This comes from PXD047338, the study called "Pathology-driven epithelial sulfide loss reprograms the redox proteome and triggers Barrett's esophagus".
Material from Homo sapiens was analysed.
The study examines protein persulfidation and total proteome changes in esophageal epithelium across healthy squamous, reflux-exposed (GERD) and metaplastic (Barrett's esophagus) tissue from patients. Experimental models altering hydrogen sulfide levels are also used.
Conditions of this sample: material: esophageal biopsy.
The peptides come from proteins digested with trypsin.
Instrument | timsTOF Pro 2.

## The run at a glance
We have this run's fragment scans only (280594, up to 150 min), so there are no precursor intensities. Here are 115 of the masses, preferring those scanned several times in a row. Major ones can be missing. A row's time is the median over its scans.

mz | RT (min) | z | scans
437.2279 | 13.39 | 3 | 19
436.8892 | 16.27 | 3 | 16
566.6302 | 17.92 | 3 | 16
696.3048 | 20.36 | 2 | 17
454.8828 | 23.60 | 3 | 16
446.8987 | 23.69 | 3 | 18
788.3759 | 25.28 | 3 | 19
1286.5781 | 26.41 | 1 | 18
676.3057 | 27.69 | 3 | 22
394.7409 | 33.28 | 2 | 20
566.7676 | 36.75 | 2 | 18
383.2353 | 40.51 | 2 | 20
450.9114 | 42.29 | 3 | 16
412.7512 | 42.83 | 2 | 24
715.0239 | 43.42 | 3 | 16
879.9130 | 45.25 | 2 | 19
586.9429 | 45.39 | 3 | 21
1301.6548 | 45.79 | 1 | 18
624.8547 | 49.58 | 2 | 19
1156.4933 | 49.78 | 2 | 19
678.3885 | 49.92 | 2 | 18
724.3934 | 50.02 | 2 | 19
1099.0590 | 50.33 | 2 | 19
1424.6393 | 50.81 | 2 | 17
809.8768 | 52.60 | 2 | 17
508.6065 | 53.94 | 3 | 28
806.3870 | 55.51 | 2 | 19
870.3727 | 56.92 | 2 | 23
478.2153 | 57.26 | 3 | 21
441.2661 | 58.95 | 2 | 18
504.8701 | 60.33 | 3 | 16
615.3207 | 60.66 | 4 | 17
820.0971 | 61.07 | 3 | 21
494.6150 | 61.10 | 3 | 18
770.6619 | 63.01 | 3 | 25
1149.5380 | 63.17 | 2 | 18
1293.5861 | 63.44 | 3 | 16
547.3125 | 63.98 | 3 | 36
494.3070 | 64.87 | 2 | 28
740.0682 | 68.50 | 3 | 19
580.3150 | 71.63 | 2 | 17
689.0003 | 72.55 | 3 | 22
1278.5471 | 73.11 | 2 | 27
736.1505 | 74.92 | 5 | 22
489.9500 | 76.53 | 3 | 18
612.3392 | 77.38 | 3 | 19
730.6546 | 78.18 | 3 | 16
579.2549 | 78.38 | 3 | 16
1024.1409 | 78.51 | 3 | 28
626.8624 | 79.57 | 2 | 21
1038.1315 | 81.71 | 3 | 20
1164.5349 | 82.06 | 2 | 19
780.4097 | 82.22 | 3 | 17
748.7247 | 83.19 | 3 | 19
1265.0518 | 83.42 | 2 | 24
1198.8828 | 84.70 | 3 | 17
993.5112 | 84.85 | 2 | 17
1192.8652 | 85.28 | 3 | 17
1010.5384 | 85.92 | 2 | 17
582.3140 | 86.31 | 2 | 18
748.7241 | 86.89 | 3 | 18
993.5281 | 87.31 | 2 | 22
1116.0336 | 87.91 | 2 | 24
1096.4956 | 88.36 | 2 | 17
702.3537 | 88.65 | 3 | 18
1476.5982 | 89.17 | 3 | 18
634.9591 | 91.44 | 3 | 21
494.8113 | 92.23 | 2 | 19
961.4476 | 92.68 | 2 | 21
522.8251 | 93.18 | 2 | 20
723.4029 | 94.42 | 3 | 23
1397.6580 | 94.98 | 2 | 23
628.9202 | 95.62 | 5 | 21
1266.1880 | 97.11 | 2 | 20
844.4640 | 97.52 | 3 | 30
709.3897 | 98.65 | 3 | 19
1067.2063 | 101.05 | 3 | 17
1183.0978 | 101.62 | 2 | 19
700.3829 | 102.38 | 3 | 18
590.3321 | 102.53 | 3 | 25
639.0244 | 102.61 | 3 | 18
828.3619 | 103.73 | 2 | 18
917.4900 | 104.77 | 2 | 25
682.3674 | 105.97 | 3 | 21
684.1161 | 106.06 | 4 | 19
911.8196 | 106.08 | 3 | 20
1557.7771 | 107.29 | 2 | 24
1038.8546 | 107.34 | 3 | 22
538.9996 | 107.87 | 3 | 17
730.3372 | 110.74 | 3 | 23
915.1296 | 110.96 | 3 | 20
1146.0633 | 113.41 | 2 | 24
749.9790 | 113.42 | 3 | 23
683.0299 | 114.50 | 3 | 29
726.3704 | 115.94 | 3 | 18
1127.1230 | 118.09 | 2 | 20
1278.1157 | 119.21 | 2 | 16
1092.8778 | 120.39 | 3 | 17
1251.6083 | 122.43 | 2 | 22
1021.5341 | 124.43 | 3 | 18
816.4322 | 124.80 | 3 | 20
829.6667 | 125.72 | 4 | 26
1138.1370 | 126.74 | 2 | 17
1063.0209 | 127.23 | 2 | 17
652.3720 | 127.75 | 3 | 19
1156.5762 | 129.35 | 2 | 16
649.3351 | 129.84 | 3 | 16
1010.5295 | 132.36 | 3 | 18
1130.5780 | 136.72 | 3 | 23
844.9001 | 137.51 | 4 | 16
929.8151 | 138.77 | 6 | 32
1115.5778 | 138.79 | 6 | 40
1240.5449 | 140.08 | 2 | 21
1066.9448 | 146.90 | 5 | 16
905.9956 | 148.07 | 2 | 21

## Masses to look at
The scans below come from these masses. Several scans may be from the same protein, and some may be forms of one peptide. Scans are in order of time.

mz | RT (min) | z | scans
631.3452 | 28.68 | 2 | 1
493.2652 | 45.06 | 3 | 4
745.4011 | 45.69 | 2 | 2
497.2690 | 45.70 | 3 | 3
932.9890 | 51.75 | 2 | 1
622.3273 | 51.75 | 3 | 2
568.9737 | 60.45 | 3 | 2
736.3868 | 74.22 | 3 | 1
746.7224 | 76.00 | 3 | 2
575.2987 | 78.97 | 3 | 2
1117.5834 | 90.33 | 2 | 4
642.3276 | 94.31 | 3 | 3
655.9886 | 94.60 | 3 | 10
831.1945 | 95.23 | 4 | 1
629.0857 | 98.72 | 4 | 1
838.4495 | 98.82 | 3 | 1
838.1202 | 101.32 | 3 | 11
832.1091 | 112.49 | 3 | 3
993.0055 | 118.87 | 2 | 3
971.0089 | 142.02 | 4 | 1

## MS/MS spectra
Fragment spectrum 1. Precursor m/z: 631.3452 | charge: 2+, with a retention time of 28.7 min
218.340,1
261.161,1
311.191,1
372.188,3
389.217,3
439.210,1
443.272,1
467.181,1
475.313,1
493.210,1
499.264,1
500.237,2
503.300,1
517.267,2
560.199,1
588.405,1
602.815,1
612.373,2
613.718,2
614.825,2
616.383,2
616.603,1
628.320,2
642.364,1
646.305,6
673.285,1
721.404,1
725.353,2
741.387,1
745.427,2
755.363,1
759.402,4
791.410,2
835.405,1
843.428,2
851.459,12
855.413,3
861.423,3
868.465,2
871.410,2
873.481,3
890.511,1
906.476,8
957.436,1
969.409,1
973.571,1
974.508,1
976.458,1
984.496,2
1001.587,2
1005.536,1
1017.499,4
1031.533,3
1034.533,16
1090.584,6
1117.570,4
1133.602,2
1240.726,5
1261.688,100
Identified fragments: 389.22 y3; 517.27 y4; 759.40 y6; 906.48 y7; 1034.53 y8; 1133.60 y9; 503.30 b4; 616.38 b5; 745.43 b6; 873.48 b7; 372.19 y3-NH3; 499.26 y4-H2O; 741.39 y6-H2O; 1017.50 y8-NH3; 1261.69 precursor
Candidate: KVQFLEQQNK, 99%
Source protein: Keratin, type II cytoskeletal 4 (KRT4, P19013) (or a close relative), a common contaminant

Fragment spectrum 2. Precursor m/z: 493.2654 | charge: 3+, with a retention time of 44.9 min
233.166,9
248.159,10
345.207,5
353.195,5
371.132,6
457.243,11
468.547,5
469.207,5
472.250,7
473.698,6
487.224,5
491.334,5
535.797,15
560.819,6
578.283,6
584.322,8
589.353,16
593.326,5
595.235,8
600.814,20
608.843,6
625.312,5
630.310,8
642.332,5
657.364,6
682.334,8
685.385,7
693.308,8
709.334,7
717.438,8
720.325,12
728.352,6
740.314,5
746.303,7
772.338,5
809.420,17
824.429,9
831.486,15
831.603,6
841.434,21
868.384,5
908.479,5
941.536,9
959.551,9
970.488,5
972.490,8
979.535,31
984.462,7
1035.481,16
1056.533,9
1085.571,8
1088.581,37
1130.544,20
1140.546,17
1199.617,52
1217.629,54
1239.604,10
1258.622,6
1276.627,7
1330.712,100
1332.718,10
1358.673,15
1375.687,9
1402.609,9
Identified fragments: 248.16 y2; 589.35 y5; 717.44 y6; 831.49 y7; 959.55 y8; 1088.58 y9; 1217.63 y10; 1330.71 y11; 941.54 y8-H2O; 535.80 y9-H2O++; 1199.62 y10-H2O; 600.81 y10-NH3++; 970.49 b8-H2O; 233.17 a2
Candidate: FLEQ[Deamidated]QNKVLETK, 95%
Source protein: Keratin, type II cytoskeletal 4 (KRT4, P19013) (or a close relative), a common contaminant

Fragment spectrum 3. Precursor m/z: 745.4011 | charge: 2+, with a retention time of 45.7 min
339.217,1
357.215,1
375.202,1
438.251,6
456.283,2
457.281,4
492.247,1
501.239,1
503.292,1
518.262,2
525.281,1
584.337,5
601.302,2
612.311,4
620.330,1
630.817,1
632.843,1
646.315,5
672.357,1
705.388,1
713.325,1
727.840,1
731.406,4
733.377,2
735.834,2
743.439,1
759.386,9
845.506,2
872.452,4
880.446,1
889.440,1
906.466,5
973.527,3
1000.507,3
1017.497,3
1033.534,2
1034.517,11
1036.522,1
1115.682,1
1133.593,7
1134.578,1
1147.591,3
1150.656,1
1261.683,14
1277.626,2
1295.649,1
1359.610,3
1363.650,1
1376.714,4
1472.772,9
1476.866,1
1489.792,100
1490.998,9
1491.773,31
Against scan 1, the neutral mass is about 228.11 Da heavier. Shared peaks include that scan's y6, y7, y8 and y9. Moved by the same mass: that scan's b4 to 731.41 (b6 here), b6 to 973.53 (b8 here).
Identified fragments: 646.32 y5; 759.39 y6; 906.47 y7; 1034.52 y8; 1133.59 y9; 1261.68 y10; 1376.71 y11; 357.22 b3; 456.28 b4; 584.34 b5; 731.41 b6; 973.53 b8; 672.36 b11++; 889.44 y7-NH3; 1017.50 y8-NH3; 1489.79 precursor; 375.20 internal VQF; 518.26 internal QFLE
Candidate: IDKVQFLEQQNK, 99%
Source protein: Keratin, type II cytoskeletal 4 (KRT4, P19013) (or a close relative), a common contaminant

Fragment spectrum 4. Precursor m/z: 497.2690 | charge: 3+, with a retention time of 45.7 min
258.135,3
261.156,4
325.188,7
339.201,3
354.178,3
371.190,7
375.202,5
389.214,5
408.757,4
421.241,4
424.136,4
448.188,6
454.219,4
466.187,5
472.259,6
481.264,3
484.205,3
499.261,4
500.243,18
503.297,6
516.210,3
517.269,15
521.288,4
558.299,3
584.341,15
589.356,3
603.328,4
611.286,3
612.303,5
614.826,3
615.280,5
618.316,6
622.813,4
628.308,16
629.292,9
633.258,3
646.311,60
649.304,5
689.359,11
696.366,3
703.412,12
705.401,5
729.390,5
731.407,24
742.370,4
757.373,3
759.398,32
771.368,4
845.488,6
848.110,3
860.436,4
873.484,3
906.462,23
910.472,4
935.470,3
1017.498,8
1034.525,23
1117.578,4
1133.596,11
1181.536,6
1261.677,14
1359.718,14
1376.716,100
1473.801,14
Same neutral mass as scan 3, in a different charge state and at about the same time. Recurring here: that scan's b6, y5, y6, y7, y8, y9, y10 and y11.
Identified fragments: 261.16 y2; 389.21 y3; 517.27 y4; 646.31 y5; 759.40 y6; 906.46 y7; 1034.53 y8; 1133.60 y9; 1261.68 y10; 1376.72 y11; 584.34 b5; 731.41 b6; 499.26 y4-H2O; 500.24 y4-NH3; 628.31 y5-H2O; 629.29 y5-NH3; 742.37 y6-NH3; 1017.50 y8-NH3; 558.30 y9-H2O++; 339.20 b3-H2O; 703.41 a6; 371.19 internal LEQ; 375.20 internal VQF; 503.30 internal KVQF
Candidate: IDKVQFLEQQNK, 99%
Source protein: Keratin, type II cytoskeletal 4 (KRT4, P19013) (or a close relative), a common contaminant

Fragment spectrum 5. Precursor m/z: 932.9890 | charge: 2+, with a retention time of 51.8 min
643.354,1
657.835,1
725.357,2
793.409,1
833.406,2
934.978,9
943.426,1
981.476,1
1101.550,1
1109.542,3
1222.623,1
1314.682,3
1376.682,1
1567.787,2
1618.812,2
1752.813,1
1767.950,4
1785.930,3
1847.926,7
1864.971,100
Identified fragments: 725.36 y7; 981.48 y9; 1109.54 y10; 1222.62 y11; 643.35 b5; 1618.81 y14-NH3; 1864.97 precursor
Candidate: TKWNLLQQQTTTTSSK, 90%
Source protein: Keratin, type II cytoskeletal 4 (KRT4, P19013) (or a close relative), a common contaminant

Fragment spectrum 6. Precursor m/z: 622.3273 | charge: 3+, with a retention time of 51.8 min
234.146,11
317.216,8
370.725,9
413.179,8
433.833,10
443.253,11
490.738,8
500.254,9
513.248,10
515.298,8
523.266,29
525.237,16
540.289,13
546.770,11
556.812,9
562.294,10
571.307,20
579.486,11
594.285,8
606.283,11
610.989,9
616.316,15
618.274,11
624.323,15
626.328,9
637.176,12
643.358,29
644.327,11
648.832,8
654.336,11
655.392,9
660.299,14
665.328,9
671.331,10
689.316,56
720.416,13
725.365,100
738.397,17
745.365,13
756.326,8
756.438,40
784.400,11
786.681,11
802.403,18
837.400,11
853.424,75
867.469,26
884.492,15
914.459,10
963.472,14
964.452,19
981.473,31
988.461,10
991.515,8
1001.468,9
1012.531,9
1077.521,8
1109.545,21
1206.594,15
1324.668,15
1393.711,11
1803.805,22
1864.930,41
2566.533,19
The same neutral mass as scan 5, at another charge and at about the same time. Recurring here: that scan's b5, y7, y9 and y10.
Identified fragments: 234.15 y2; 523.27 y5; 624.32 y6; 725.37 y7; 853.42 y8; 981.47 y9; 1109.55 y10; 643.36 b5; 756.44 b6; 884.49 b7; 963.47 y9-H2O; 964.45 y9-NH3; 546.77 y10-NH3++; 513.25 b4-NH3; 626.33 b5-NH3; 867.47 b7-NH3; 562.29 b9-NH3++; 616.32 precursor-H2O+++
Candidate: TKWNLLQQQTTTTSSK, 99%
Source protein: Keratin, type II cytoskeletal 4 (KRT4, P19013) (or a close relative), a common contaminant

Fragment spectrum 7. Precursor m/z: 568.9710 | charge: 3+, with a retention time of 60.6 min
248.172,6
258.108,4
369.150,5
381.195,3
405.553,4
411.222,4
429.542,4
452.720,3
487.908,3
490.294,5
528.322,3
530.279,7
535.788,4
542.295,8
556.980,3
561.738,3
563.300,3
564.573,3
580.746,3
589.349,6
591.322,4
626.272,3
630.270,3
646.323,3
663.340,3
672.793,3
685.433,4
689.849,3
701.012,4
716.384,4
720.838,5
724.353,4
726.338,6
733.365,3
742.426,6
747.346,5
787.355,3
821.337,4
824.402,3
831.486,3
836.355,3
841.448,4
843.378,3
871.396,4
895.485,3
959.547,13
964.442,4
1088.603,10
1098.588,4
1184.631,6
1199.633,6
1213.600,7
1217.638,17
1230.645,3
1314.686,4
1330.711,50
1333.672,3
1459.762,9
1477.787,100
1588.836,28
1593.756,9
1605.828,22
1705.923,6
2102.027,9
Compared with scan 2, this peptide measures about 227.12 Da heavier. Shared peaks include scan 2's y5, y7, y8, y9, y10 and y11.
Identified fragments: 490.29 y4; 589.35 y5; 831.49 y7; 959.55 y8; 1088.60 y9; 1217.64 y10; 1330.71 y11; 1477.79 y12; 1605.83 y13; 535.79 y9-H2O++; 1199.63 y10-H2O; 1459.76 y12-H2O; 1588.84 y13-NH3; 563.30 precursor-NH3+++; 258.11 internal Q[Deamidated]Q
Candidate: VQFLEQ[Deamidated]QNKVLETK, 98%
Source protein: Keratin, type II cytoskeletal 4 (KRT4, P19013) (or a close relative), a common contaminant

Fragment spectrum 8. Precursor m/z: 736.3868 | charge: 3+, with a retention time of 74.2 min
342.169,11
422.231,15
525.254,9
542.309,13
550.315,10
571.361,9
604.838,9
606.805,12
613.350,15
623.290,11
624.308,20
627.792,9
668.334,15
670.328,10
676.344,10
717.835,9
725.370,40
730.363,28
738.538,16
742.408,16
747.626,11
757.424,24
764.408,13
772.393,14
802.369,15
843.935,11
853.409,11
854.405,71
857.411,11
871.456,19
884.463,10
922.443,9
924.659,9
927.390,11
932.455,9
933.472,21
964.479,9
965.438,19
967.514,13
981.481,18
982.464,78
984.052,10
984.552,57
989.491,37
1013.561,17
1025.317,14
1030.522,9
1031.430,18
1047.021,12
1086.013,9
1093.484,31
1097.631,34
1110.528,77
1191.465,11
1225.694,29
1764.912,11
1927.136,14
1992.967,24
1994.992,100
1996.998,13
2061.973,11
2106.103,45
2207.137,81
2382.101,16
Identified fragments: 422.23 y4; 624.31 y6; 725.37 y7; 854.41 y8; 982.46 y9; 1110.53 y10; 1764.91 y15; 933.47 y16++; 1994.99 y17; 757.42 b6; 871.46 b7; 984.55 b8; 1097.63 b9; 1225.69 b10; 613.35 b10++; 965.44 y9-NH3; 1093.48 y10-NH3; 989.49 y17-NH3++; 967.51 b8-NH3; 604.84 b10-NH3++; 884.46 b15-H2O++; 542.31 internal KWNL
Candidate: VLETKWNLLQQQ[Deamidated]TTTTSSK, 99%
Source protein: Keratin, type II cytoskeletal 4 (KRT4, P19013) (or a close relative), a common contaminant

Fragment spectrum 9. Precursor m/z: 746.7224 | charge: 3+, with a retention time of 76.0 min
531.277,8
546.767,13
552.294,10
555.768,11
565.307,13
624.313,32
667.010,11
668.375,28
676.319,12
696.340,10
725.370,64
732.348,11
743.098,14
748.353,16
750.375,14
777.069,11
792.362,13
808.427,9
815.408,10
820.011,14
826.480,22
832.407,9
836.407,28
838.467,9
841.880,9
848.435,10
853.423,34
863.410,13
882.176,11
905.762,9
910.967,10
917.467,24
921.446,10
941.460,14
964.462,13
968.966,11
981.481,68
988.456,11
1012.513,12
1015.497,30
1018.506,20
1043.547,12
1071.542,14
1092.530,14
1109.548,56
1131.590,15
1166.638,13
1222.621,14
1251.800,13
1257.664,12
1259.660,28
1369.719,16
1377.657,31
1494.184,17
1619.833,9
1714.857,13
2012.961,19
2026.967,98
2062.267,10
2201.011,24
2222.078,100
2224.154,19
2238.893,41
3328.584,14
Identified fragments: 624.31 y6; 725.37 y7; 853.42 y8; 981.48 y9; 1109.55 y10; 1222.62 y11; 565.31 b9++; 1257.66 b10; 836.41 y8-NH3; 964.46 y9-NH3; 1092.53 y10-NH3; 546.77 y10-NH3++
Candidate: VLETKW[Dioxidation]NLLQQQTTTTSSK, 35%
Source protein: Keratin, type II cytoskeletal 4 (KRT4, P19013) (or a close relative), a common contaminant, if the peptide is right

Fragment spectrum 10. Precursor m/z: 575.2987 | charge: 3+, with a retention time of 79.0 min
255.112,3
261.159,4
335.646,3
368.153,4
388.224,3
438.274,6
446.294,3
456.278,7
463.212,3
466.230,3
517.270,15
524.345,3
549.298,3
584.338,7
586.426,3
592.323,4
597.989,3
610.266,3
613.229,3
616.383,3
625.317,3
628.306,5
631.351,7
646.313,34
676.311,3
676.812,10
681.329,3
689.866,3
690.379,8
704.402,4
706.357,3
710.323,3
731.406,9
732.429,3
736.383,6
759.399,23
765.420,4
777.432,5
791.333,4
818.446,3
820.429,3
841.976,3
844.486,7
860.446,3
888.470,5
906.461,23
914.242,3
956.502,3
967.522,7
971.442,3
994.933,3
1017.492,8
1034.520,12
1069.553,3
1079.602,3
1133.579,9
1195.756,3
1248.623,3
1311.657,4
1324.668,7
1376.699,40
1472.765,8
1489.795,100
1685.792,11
Compared with scan 3, the neutral mass is about 234.09 Da heavier. Recurring here: scan 3's y5, y6, y7, y8, y9 and y11. Moved by the same mass: scan 3's b4 to 690.38 (b6 here).
Identified fragments: 261.16 y2; 517.27 y4; 646.31 y5; 759.40 y6; 906.46 y7; 1034.52 y8; 1133.58 y9; 631.35 y10++; 1376.70 y11; 1489.80 y12; 463.21 b4; 690.38 b6; 818.45 b7; 628.31 y5-H2O; 888.47 y7-H2O; 1017.49 y8-NH3; 1472.77 y12-NH3; 456.28 internal IDKV
Candidate: SFIDKVQFLEQQNK, 99%
Source protein: Keratin, type II cytoskeletal 4 (KRT4, P19013) (or a close relative), a common contaminant

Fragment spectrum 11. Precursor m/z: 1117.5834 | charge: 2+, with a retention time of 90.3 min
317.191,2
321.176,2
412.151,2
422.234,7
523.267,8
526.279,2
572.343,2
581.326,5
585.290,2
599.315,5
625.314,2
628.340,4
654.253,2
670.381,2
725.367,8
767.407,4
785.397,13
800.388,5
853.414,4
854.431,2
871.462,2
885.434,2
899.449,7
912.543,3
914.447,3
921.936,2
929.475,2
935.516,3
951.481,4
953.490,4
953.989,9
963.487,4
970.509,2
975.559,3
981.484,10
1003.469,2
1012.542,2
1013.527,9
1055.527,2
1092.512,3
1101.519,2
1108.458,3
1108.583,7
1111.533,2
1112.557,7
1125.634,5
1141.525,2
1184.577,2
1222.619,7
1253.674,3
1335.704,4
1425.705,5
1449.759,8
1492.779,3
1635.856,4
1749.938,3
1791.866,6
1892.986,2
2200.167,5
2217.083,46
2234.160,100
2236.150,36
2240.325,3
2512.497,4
Against scan 5, the neutral mass is about 369.19 Da heavier. Recurring here: scan 5's y7, y9 and y11. Shifted by that mass: scan 5's b5 to 1012.54 (b8 here).
Identified fragments: 321.18 y3; 523.27 y5; 725.37 y7; 853.41 y8; 981.48 y9; 1222.62 y11; 1335.70 y12; 1449.76 y13; 1635.86 y14; 1892.99 y16; 899.45 b7; 1012.54 b8; 1125.63 b9; 1253.67 b10; 963.49 y9-H2O; 1092.51 y10-NH3; 581.33 b5-H2O; 767.41 b6-H2O; 1492.78 b12-NH3; 871.46 a7; 1108.58 precursor-H2O++; 2234.16 precursor
Candidate: VLETK[Formyl]WNLLQQQTTTTSSK, 75%; or [Formyl]-VLETKWNLLQQQTTTTSSK, 10%
Localization is not certain.
Source protein: Keratin, type II cytoskeletal 4 (KRT4, P19013) (or a close relative), a common contaminant

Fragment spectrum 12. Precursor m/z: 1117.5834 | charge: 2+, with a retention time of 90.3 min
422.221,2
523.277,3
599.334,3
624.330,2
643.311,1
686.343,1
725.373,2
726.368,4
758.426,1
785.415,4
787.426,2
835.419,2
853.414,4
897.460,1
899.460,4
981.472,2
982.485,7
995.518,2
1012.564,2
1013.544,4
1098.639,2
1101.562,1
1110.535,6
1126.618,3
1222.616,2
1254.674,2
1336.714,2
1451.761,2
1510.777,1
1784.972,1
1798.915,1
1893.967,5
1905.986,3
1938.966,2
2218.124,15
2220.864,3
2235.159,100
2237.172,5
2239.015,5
Relative to scan 5, the neutral mass is about 369.19 Da heavier. Shared peaks include that scan's y7, y9 and y11. Shifted by that mass: that scan's b5 to 1012.56 (b8 here).
Identified fragments: 422.22 y4; 523.28 y5; 624.33 y6; 725.37 y7; 853.41 y8; 981.47 y9; 1222.62 y11; 599.33 b5; 785.42 b6; 899.46 b7; 1012.56 b8; 835.42 y8-H2O; 995.52 b8-NH3
Candidate: VLETK[Formyl]WNLLQQQTTTTSSK, 80%; or [Formyl]-VLETKWNLLQQQTTTTSSK, 5%
Localization is not certain.
Source protein: Keratin, type II cytoskeletal 4 (KRT4, P19013) (or a close relative), a common contaminant

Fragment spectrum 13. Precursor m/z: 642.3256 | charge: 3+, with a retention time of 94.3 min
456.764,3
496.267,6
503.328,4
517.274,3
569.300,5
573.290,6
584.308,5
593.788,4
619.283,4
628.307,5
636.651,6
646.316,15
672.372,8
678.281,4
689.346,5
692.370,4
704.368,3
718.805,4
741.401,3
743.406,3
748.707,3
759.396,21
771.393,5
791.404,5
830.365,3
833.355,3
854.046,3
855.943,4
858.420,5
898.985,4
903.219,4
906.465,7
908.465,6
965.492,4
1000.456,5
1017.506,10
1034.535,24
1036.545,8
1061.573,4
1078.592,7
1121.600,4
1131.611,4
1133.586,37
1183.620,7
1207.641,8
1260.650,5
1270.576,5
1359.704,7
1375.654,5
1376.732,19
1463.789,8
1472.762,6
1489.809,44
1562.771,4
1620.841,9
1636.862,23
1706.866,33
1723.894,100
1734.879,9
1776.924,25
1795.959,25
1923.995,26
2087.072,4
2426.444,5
Identified fragments: nothing assigned
Candidate: none found

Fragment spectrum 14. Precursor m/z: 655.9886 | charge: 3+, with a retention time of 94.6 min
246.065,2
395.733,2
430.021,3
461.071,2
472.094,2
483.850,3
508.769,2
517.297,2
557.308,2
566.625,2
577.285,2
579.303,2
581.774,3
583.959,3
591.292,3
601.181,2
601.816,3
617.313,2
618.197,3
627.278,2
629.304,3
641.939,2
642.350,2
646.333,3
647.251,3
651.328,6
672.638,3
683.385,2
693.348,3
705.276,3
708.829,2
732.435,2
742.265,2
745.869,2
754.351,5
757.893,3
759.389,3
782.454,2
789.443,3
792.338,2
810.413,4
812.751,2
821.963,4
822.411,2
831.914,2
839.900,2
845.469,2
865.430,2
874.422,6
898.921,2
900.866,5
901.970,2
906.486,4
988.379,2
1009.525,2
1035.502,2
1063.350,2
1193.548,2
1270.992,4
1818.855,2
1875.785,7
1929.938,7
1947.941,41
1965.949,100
Identified fragments: 759.39 y6; 906.49 y7; 874.42 y14++; 705.28 b6; 508.77 y8-H2O++; 822.41 y13-NH3++; 865.43 y14-H2O++
Candidate: FASFIDKVQFLEQQNK and an aluminium ion in place of three protons (+23.958 Da), position not fixed by the fragments, 30%
Source protein: Keratin, type II cytoskeletal 4 (KRT4, P19013) (or a close relative), a common contaminant, if the peptide is right

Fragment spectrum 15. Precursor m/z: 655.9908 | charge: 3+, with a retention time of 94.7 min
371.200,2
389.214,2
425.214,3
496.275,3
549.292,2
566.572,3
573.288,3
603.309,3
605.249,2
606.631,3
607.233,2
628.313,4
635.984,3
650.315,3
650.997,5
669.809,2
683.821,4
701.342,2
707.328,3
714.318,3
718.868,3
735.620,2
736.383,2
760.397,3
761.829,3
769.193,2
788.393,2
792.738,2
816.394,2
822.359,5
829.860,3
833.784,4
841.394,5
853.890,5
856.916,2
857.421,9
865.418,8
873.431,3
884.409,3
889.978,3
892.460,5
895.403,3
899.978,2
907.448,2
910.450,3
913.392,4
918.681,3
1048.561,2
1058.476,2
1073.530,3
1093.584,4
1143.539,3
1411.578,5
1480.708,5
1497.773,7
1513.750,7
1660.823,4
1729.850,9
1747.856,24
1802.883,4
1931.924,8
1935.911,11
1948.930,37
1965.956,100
Identified fragments: 389.21 y3; 1058.48 y8; 1513.75 y12; 1660.82 y13; 1747.86 y14; 371.20 y3-H2O; 913.39 y7-NH3; 1729.85 y14-H2O; 865.42 y14-H2O++; 650.32 precursor-NH3+++; 1965.96 precursor
Candidate: FASFIDKVQFLEQQNK, carrying an aluminium ion in place of three protons (+23.958 Da) at an undetermined site, 40%
Source protein: Keratin, type II cytoskeletal 4 (KRT4, P19013) (or a close relative), a common contaminant, if the peptide is right

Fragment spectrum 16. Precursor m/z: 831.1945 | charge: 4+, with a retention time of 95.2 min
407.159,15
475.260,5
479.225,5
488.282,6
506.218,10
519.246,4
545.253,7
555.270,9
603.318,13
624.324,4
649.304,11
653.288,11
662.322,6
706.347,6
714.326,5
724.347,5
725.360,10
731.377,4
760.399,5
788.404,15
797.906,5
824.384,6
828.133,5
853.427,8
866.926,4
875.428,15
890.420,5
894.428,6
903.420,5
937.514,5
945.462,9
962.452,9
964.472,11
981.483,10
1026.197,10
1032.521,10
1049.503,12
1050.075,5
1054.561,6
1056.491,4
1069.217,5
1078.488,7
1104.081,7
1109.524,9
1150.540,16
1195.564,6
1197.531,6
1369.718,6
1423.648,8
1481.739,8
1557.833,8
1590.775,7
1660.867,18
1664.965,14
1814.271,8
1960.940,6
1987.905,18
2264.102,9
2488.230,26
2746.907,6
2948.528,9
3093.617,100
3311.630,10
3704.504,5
Identified fragments: 624.32 y6; 725.36 y7; 853.43 y8; 981.48 y9; 1109.52 y10; 555.27 y10++; 3093.62 y26; 488.28 b4; 1557.83 b13; 1050.08 b17++; 964.47 y9-NH3; 1660.87 precursor++
Candidate: VQFLEQQNKVLETKWNLLQQQTTTTSSK via the M+1 peak, 60%; or VQFLEQQNKVLETKWN[Deamidated]LLQQQTTTTSSK, 20%
The 1 Da shift has two readings: isotope or deamidation.
Source protein: Keratin, type II cytoskeletal 4 (KRT4, P19013) (or a close relative), a common contaminant, if the peptide is right

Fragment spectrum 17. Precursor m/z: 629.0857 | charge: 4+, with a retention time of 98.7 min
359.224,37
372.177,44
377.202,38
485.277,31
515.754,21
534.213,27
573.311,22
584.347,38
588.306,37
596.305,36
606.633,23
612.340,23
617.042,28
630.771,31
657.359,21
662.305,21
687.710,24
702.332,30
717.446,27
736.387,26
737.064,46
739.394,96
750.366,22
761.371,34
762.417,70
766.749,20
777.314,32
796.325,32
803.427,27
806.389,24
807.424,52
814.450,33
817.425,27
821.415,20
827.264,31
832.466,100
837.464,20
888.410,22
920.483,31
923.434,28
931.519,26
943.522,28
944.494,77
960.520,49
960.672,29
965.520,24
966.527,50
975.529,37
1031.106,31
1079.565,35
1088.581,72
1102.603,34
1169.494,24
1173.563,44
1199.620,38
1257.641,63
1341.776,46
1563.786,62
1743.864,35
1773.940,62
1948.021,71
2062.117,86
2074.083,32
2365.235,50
Identified fragments: 377.20 y3; 717.45 y6; 359.22 y6++; 832.47 y7; 960.52 y8; 1088.58 y9; 739.39 y12++; 803.43 y13++; 1948.02 y16; 687.71 y17+++; 814.45 y7-H2O; 943.52 y8-NH3; 1199.62 y10-H2O; 657.36 y11-NH3++; 965.52 y16-H2O++
Candidate: FASFIDKVQFLEQQN[Deamidated]KVLETK, 85%
Source protein: Keratin, type II cytoskeletal 4 (KRT4, P19013) (or a close relative), a common contaminant

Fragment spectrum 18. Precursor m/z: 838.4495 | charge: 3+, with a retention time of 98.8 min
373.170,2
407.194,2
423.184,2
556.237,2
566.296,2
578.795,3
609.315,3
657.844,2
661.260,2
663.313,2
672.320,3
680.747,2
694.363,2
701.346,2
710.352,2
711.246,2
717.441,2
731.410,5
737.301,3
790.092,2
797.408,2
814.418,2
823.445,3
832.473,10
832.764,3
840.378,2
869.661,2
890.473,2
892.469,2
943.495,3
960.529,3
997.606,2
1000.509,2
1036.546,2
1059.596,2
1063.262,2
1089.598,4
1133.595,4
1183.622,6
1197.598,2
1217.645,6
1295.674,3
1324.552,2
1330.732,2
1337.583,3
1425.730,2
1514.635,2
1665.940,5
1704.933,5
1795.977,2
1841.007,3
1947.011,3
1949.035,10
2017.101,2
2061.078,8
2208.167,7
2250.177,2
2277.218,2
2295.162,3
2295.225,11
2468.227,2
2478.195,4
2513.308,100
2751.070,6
Same neutral mass as scan 17, in a different charge state and at about the same time. Shared peaks include that scan's y6, y7 and y8.
Identified fragments: 717.44 y6; 832.47 y7; 960.53 y8; 1217.65 y10; 609.32 y10++; 1330.73 y11; 1704.93 y14; 2208.17 y18; 2295.23 y19; 566.30 b5; 1036.55 b9; 1183.62 b10; 1425.73 b12; 1133.60 b19++; 943.50 y8-NH3; 2277.22 y19-H2O; 663.31 b6-H2O; 890.47 b8-H2O; 832.76 precursor-NH3+++
Candidate: FASFIDKVQFLEQQN[Deamidated]KVLETK, 95%
Source protein: Keratin, type II cytoskeletal 4 (KRT4, P19013) (or a close relative), a common contaminant

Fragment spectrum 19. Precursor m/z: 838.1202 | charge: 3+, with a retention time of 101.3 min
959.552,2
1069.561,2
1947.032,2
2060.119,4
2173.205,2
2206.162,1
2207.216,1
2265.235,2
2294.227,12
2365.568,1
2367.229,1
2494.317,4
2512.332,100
Compared with scan 18, the neutral mass is about 0.99 Da lighter. Moved by the same mass: scan 18's y8 to 959.55, y18 to 2207.22, y19 to 2294.23.
Identified fragments: 959.55 y8; 1947.03 y16; 2060.12 y17; 2207.22 y18; 2294.23 y19; 2265.24 b19; 2512.33 precursor
Candidate: FASFIDKVQFLEQQNKVLETK, 90%
Source protein: Keratin, type II cytoskeletal 4 (KRT4, P19013) (or a close relative), a common contaminant

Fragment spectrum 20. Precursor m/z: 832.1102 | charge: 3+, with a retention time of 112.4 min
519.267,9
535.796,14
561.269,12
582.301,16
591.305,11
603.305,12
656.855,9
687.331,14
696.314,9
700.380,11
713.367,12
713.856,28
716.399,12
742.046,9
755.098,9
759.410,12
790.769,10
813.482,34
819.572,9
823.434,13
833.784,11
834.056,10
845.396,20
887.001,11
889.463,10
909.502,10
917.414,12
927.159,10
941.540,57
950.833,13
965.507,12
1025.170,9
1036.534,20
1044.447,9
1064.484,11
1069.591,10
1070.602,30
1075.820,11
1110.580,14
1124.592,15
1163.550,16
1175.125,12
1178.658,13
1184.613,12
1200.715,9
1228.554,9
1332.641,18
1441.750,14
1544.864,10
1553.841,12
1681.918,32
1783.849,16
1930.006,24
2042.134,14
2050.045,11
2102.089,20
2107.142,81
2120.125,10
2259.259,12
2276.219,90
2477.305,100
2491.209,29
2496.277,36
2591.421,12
Identified fragments: nothing assigned
Candidate: no peptide assigned

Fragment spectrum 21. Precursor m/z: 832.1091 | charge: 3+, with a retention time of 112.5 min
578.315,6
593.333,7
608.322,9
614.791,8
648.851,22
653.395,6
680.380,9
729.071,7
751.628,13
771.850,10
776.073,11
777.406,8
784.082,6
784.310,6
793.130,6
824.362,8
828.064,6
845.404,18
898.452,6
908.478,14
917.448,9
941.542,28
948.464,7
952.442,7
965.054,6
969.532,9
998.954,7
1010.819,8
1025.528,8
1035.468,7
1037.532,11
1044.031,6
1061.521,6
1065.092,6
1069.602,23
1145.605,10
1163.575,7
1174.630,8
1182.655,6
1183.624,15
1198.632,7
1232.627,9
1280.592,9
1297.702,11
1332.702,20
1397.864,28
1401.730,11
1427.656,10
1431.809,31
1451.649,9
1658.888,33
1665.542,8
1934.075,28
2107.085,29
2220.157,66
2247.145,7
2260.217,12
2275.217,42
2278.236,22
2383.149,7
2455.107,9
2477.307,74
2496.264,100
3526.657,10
Identified fragments: 941.54 y8; 1069.60 y9; 1198.63 y10; 908.48 b8; 1183.62 b10; 648.85 b11++; 777.41 b13++; 898.45 b15++; 1174.63 b20++; 2247.15 b19-H2O
Candidate: FASFIDKVQFLEQQNKVLET[Dehydrated]K, 20%; or FASFIDKVQFLEQQNKVLE[Dehydrated]TK, 15%
Localization is not certain.
Source protein: Keratin, type II cytoskeletal 4 (KRT4, P19013) (or a close relative), a common contaminant, if the peptide is right

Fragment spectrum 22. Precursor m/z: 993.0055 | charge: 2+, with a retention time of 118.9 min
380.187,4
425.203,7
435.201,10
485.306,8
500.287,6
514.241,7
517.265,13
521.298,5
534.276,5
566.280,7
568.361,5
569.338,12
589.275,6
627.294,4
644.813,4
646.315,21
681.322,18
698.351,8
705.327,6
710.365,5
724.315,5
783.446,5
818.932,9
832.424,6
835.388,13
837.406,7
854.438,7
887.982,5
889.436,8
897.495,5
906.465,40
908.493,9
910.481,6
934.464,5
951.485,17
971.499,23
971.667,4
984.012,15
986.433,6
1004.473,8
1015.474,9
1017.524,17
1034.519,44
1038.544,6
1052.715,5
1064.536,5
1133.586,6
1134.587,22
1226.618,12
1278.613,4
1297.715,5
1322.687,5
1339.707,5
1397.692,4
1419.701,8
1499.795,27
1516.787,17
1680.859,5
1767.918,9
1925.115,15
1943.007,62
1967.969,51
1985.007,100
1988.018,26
Relative to scan 10, this peptide measures about 261.12 Da heavier. The peaks in common include scan 10's y4, y5, y7, y8 and y9. Shifted by that mass: that scan's b6 to 951.49 (b8 here).
Identified fragments: 517.27 y4; 646.32 y5; 906.47 y7; 1034.52 y8; 1133.59 y9; 1419.70 y11; 710.37 y11++; 681.32 b6; 951.49 b8; 1226.62 b10; 1339.71 b11; 889.44 y7-NH3; 910.48 y15-H2O++; 435.20 b4-H2O; 835.39 b7-NH3; 934.46 b8-NH3; 1322.69 b11-NH3; 854.44 b14-NH3++; 984.01 precursor-H2O++; 1985.01 precursor
Candidate: FASFIDK[Carbamyl]VQFLEQQNK, 90%
Source protein: Keratin, type II cytoskeletal 4 (KRT4, P19013) (or a close relative), a common contaminant

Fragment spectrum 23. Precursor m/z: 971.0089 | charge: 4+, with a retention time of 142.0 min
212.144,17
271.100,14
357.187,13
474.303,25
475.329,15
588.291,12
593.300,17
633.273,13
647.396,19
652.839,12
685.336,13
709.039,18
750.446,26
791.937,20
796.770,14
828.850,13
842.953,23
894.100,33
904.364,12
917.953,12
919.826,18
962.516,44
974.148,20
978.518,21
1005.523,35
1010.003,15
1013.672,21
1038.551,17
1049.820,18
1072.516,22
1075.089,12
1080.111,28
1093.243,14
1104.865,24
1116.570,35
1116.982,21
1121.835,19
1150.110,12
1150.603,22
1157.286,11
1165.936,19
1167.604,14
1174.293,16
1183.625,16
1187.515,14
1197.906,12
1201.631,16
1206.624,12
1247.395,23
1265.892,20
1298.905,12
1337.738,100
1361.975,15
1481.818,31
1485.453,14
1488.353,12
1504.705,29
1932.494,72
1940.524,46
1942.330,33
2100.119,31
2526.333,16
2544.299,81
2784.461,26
Identified fragments: 474.30 y4; 750.45 y6; 1337.74 y11; 1150.11 y20++; 2784.46 y24; 1481.82 b12; 791.94 b13++; 2544.30 b22; 962.52 y8-H2O; 978.52 b17-NH3++; 2526.33 b22-H2O; 1150.60 y20++ isotope
Candidate: VLETKWNLLQQQTTTTSSKNLEPLFETYLSVLR, 60%
Source protein: Keratin, type II cytoskeletal 4 (KRT4, P19013) (or a close relative), a common contaminant, if the peptide is right

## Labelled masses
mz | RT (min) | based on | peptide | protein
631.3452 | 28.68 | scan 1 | KVQFLEQQNK | KRT4 (or a close relative), a contaminant
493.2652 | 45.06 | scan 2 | FLEQ[Deamidated]QNKVLETK | KRT4 (or a close relative), a contaminant
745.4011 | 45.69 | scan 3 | IDKVQFLEQQNK | KRT4 (or a close relative), a contaminant
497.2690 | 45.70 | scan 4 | IDKVQFLEQQNK | KRT4 (or a close relative), a contaminant
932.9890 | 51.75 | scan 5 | TKWNLLQQQTTTTSSK | KRT4 (or a close relative), a contaminant
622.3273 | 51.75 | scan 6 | TKWNLLQQQTTTTSSK | KRT4 (or a close relative), a contaminant
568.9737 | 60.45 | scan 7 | VQFLEQ[Deamidated]QNKVLETK | KRT4 (or a close relative), a contaminant
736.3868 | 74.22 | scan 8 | VLETKWNLLQQQ[Deamidated]TTTTSSK | KRT4 (or a close relative), a contaminant
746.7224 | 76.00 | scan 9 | VLETKW[Dioxidation]NLLQQQTTTTSSK (only a guess) | KRT4 (or a close relative), a contaminant, if the peptide is right
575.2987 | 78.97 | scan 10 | SFIDKVQFLEQQNK | KRT4 (or a close relative), a contaminant
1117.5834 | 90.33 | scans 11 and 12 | VLETK[Formyl]WNLLQQQTTTTSSK (site uncertain) | KRT4 (or a close relative), a contaminant
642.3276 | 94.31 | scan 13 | no label | -
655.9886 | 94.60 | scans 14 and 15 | FASFIDKVQFLEQQNK plus an aluminium ion in place of three protons (+23.958 Da), site not determined (only a guess) | KRT4 (or a close relative), a contaminant, if the peptide is right
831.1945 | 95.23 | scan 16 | VQFLEQQNKVLETKWNLLQQQTTTTSSK via the M+1 peak (uncertain) | KRT4 (or a close relative), a contaminant, if the peptide is right
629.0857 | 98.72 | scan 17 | FASFIDKVQFLEQQN[Deamidated]KVLETK | KRT4 (or a close relative), a contaminant
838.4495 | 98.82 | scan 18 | FASFIDKVQFLEQQN[Deamidated]KVLETK | KRT4 (or a close relative), a contaminant
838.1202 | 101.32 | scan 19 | FASFIDKVQFLEQQNKVLETK | KRT4 (or a close relative), a contaminant
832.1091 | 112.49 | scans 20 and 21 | FASFIDKVQFLEQQNKVLET[Dehydrated]K (only a guess) | KRT4 (or a close relative), a contaminant, if the peptide is right
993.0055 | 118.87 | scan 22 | FASFIDK[Carbamyl]VQFLEQQNK | KRT4 (or a close relative), a contaminant
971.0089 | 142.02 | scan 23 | VLETKWNLLQQQTTTTSSKNLEPLFETYLSVLR (uncertain) | KRT4 (or a close relative), a contaminant, if the peptide is right

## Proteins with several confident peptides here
- Scans 1, 2, 3, 4, 5, 6, 7, 8, 10, 11, 12, 17, 18, 19 and 22: 9 peptides of Keratin, type II cytoskeletal 4 (KRT4, P19013), a common contaminant. These scans cover residues 148-182 of its 520 residues. 1 of the peptides could also come from a close relative. Scans 9, 14, 15, 16, 21 and 23 may belong here too.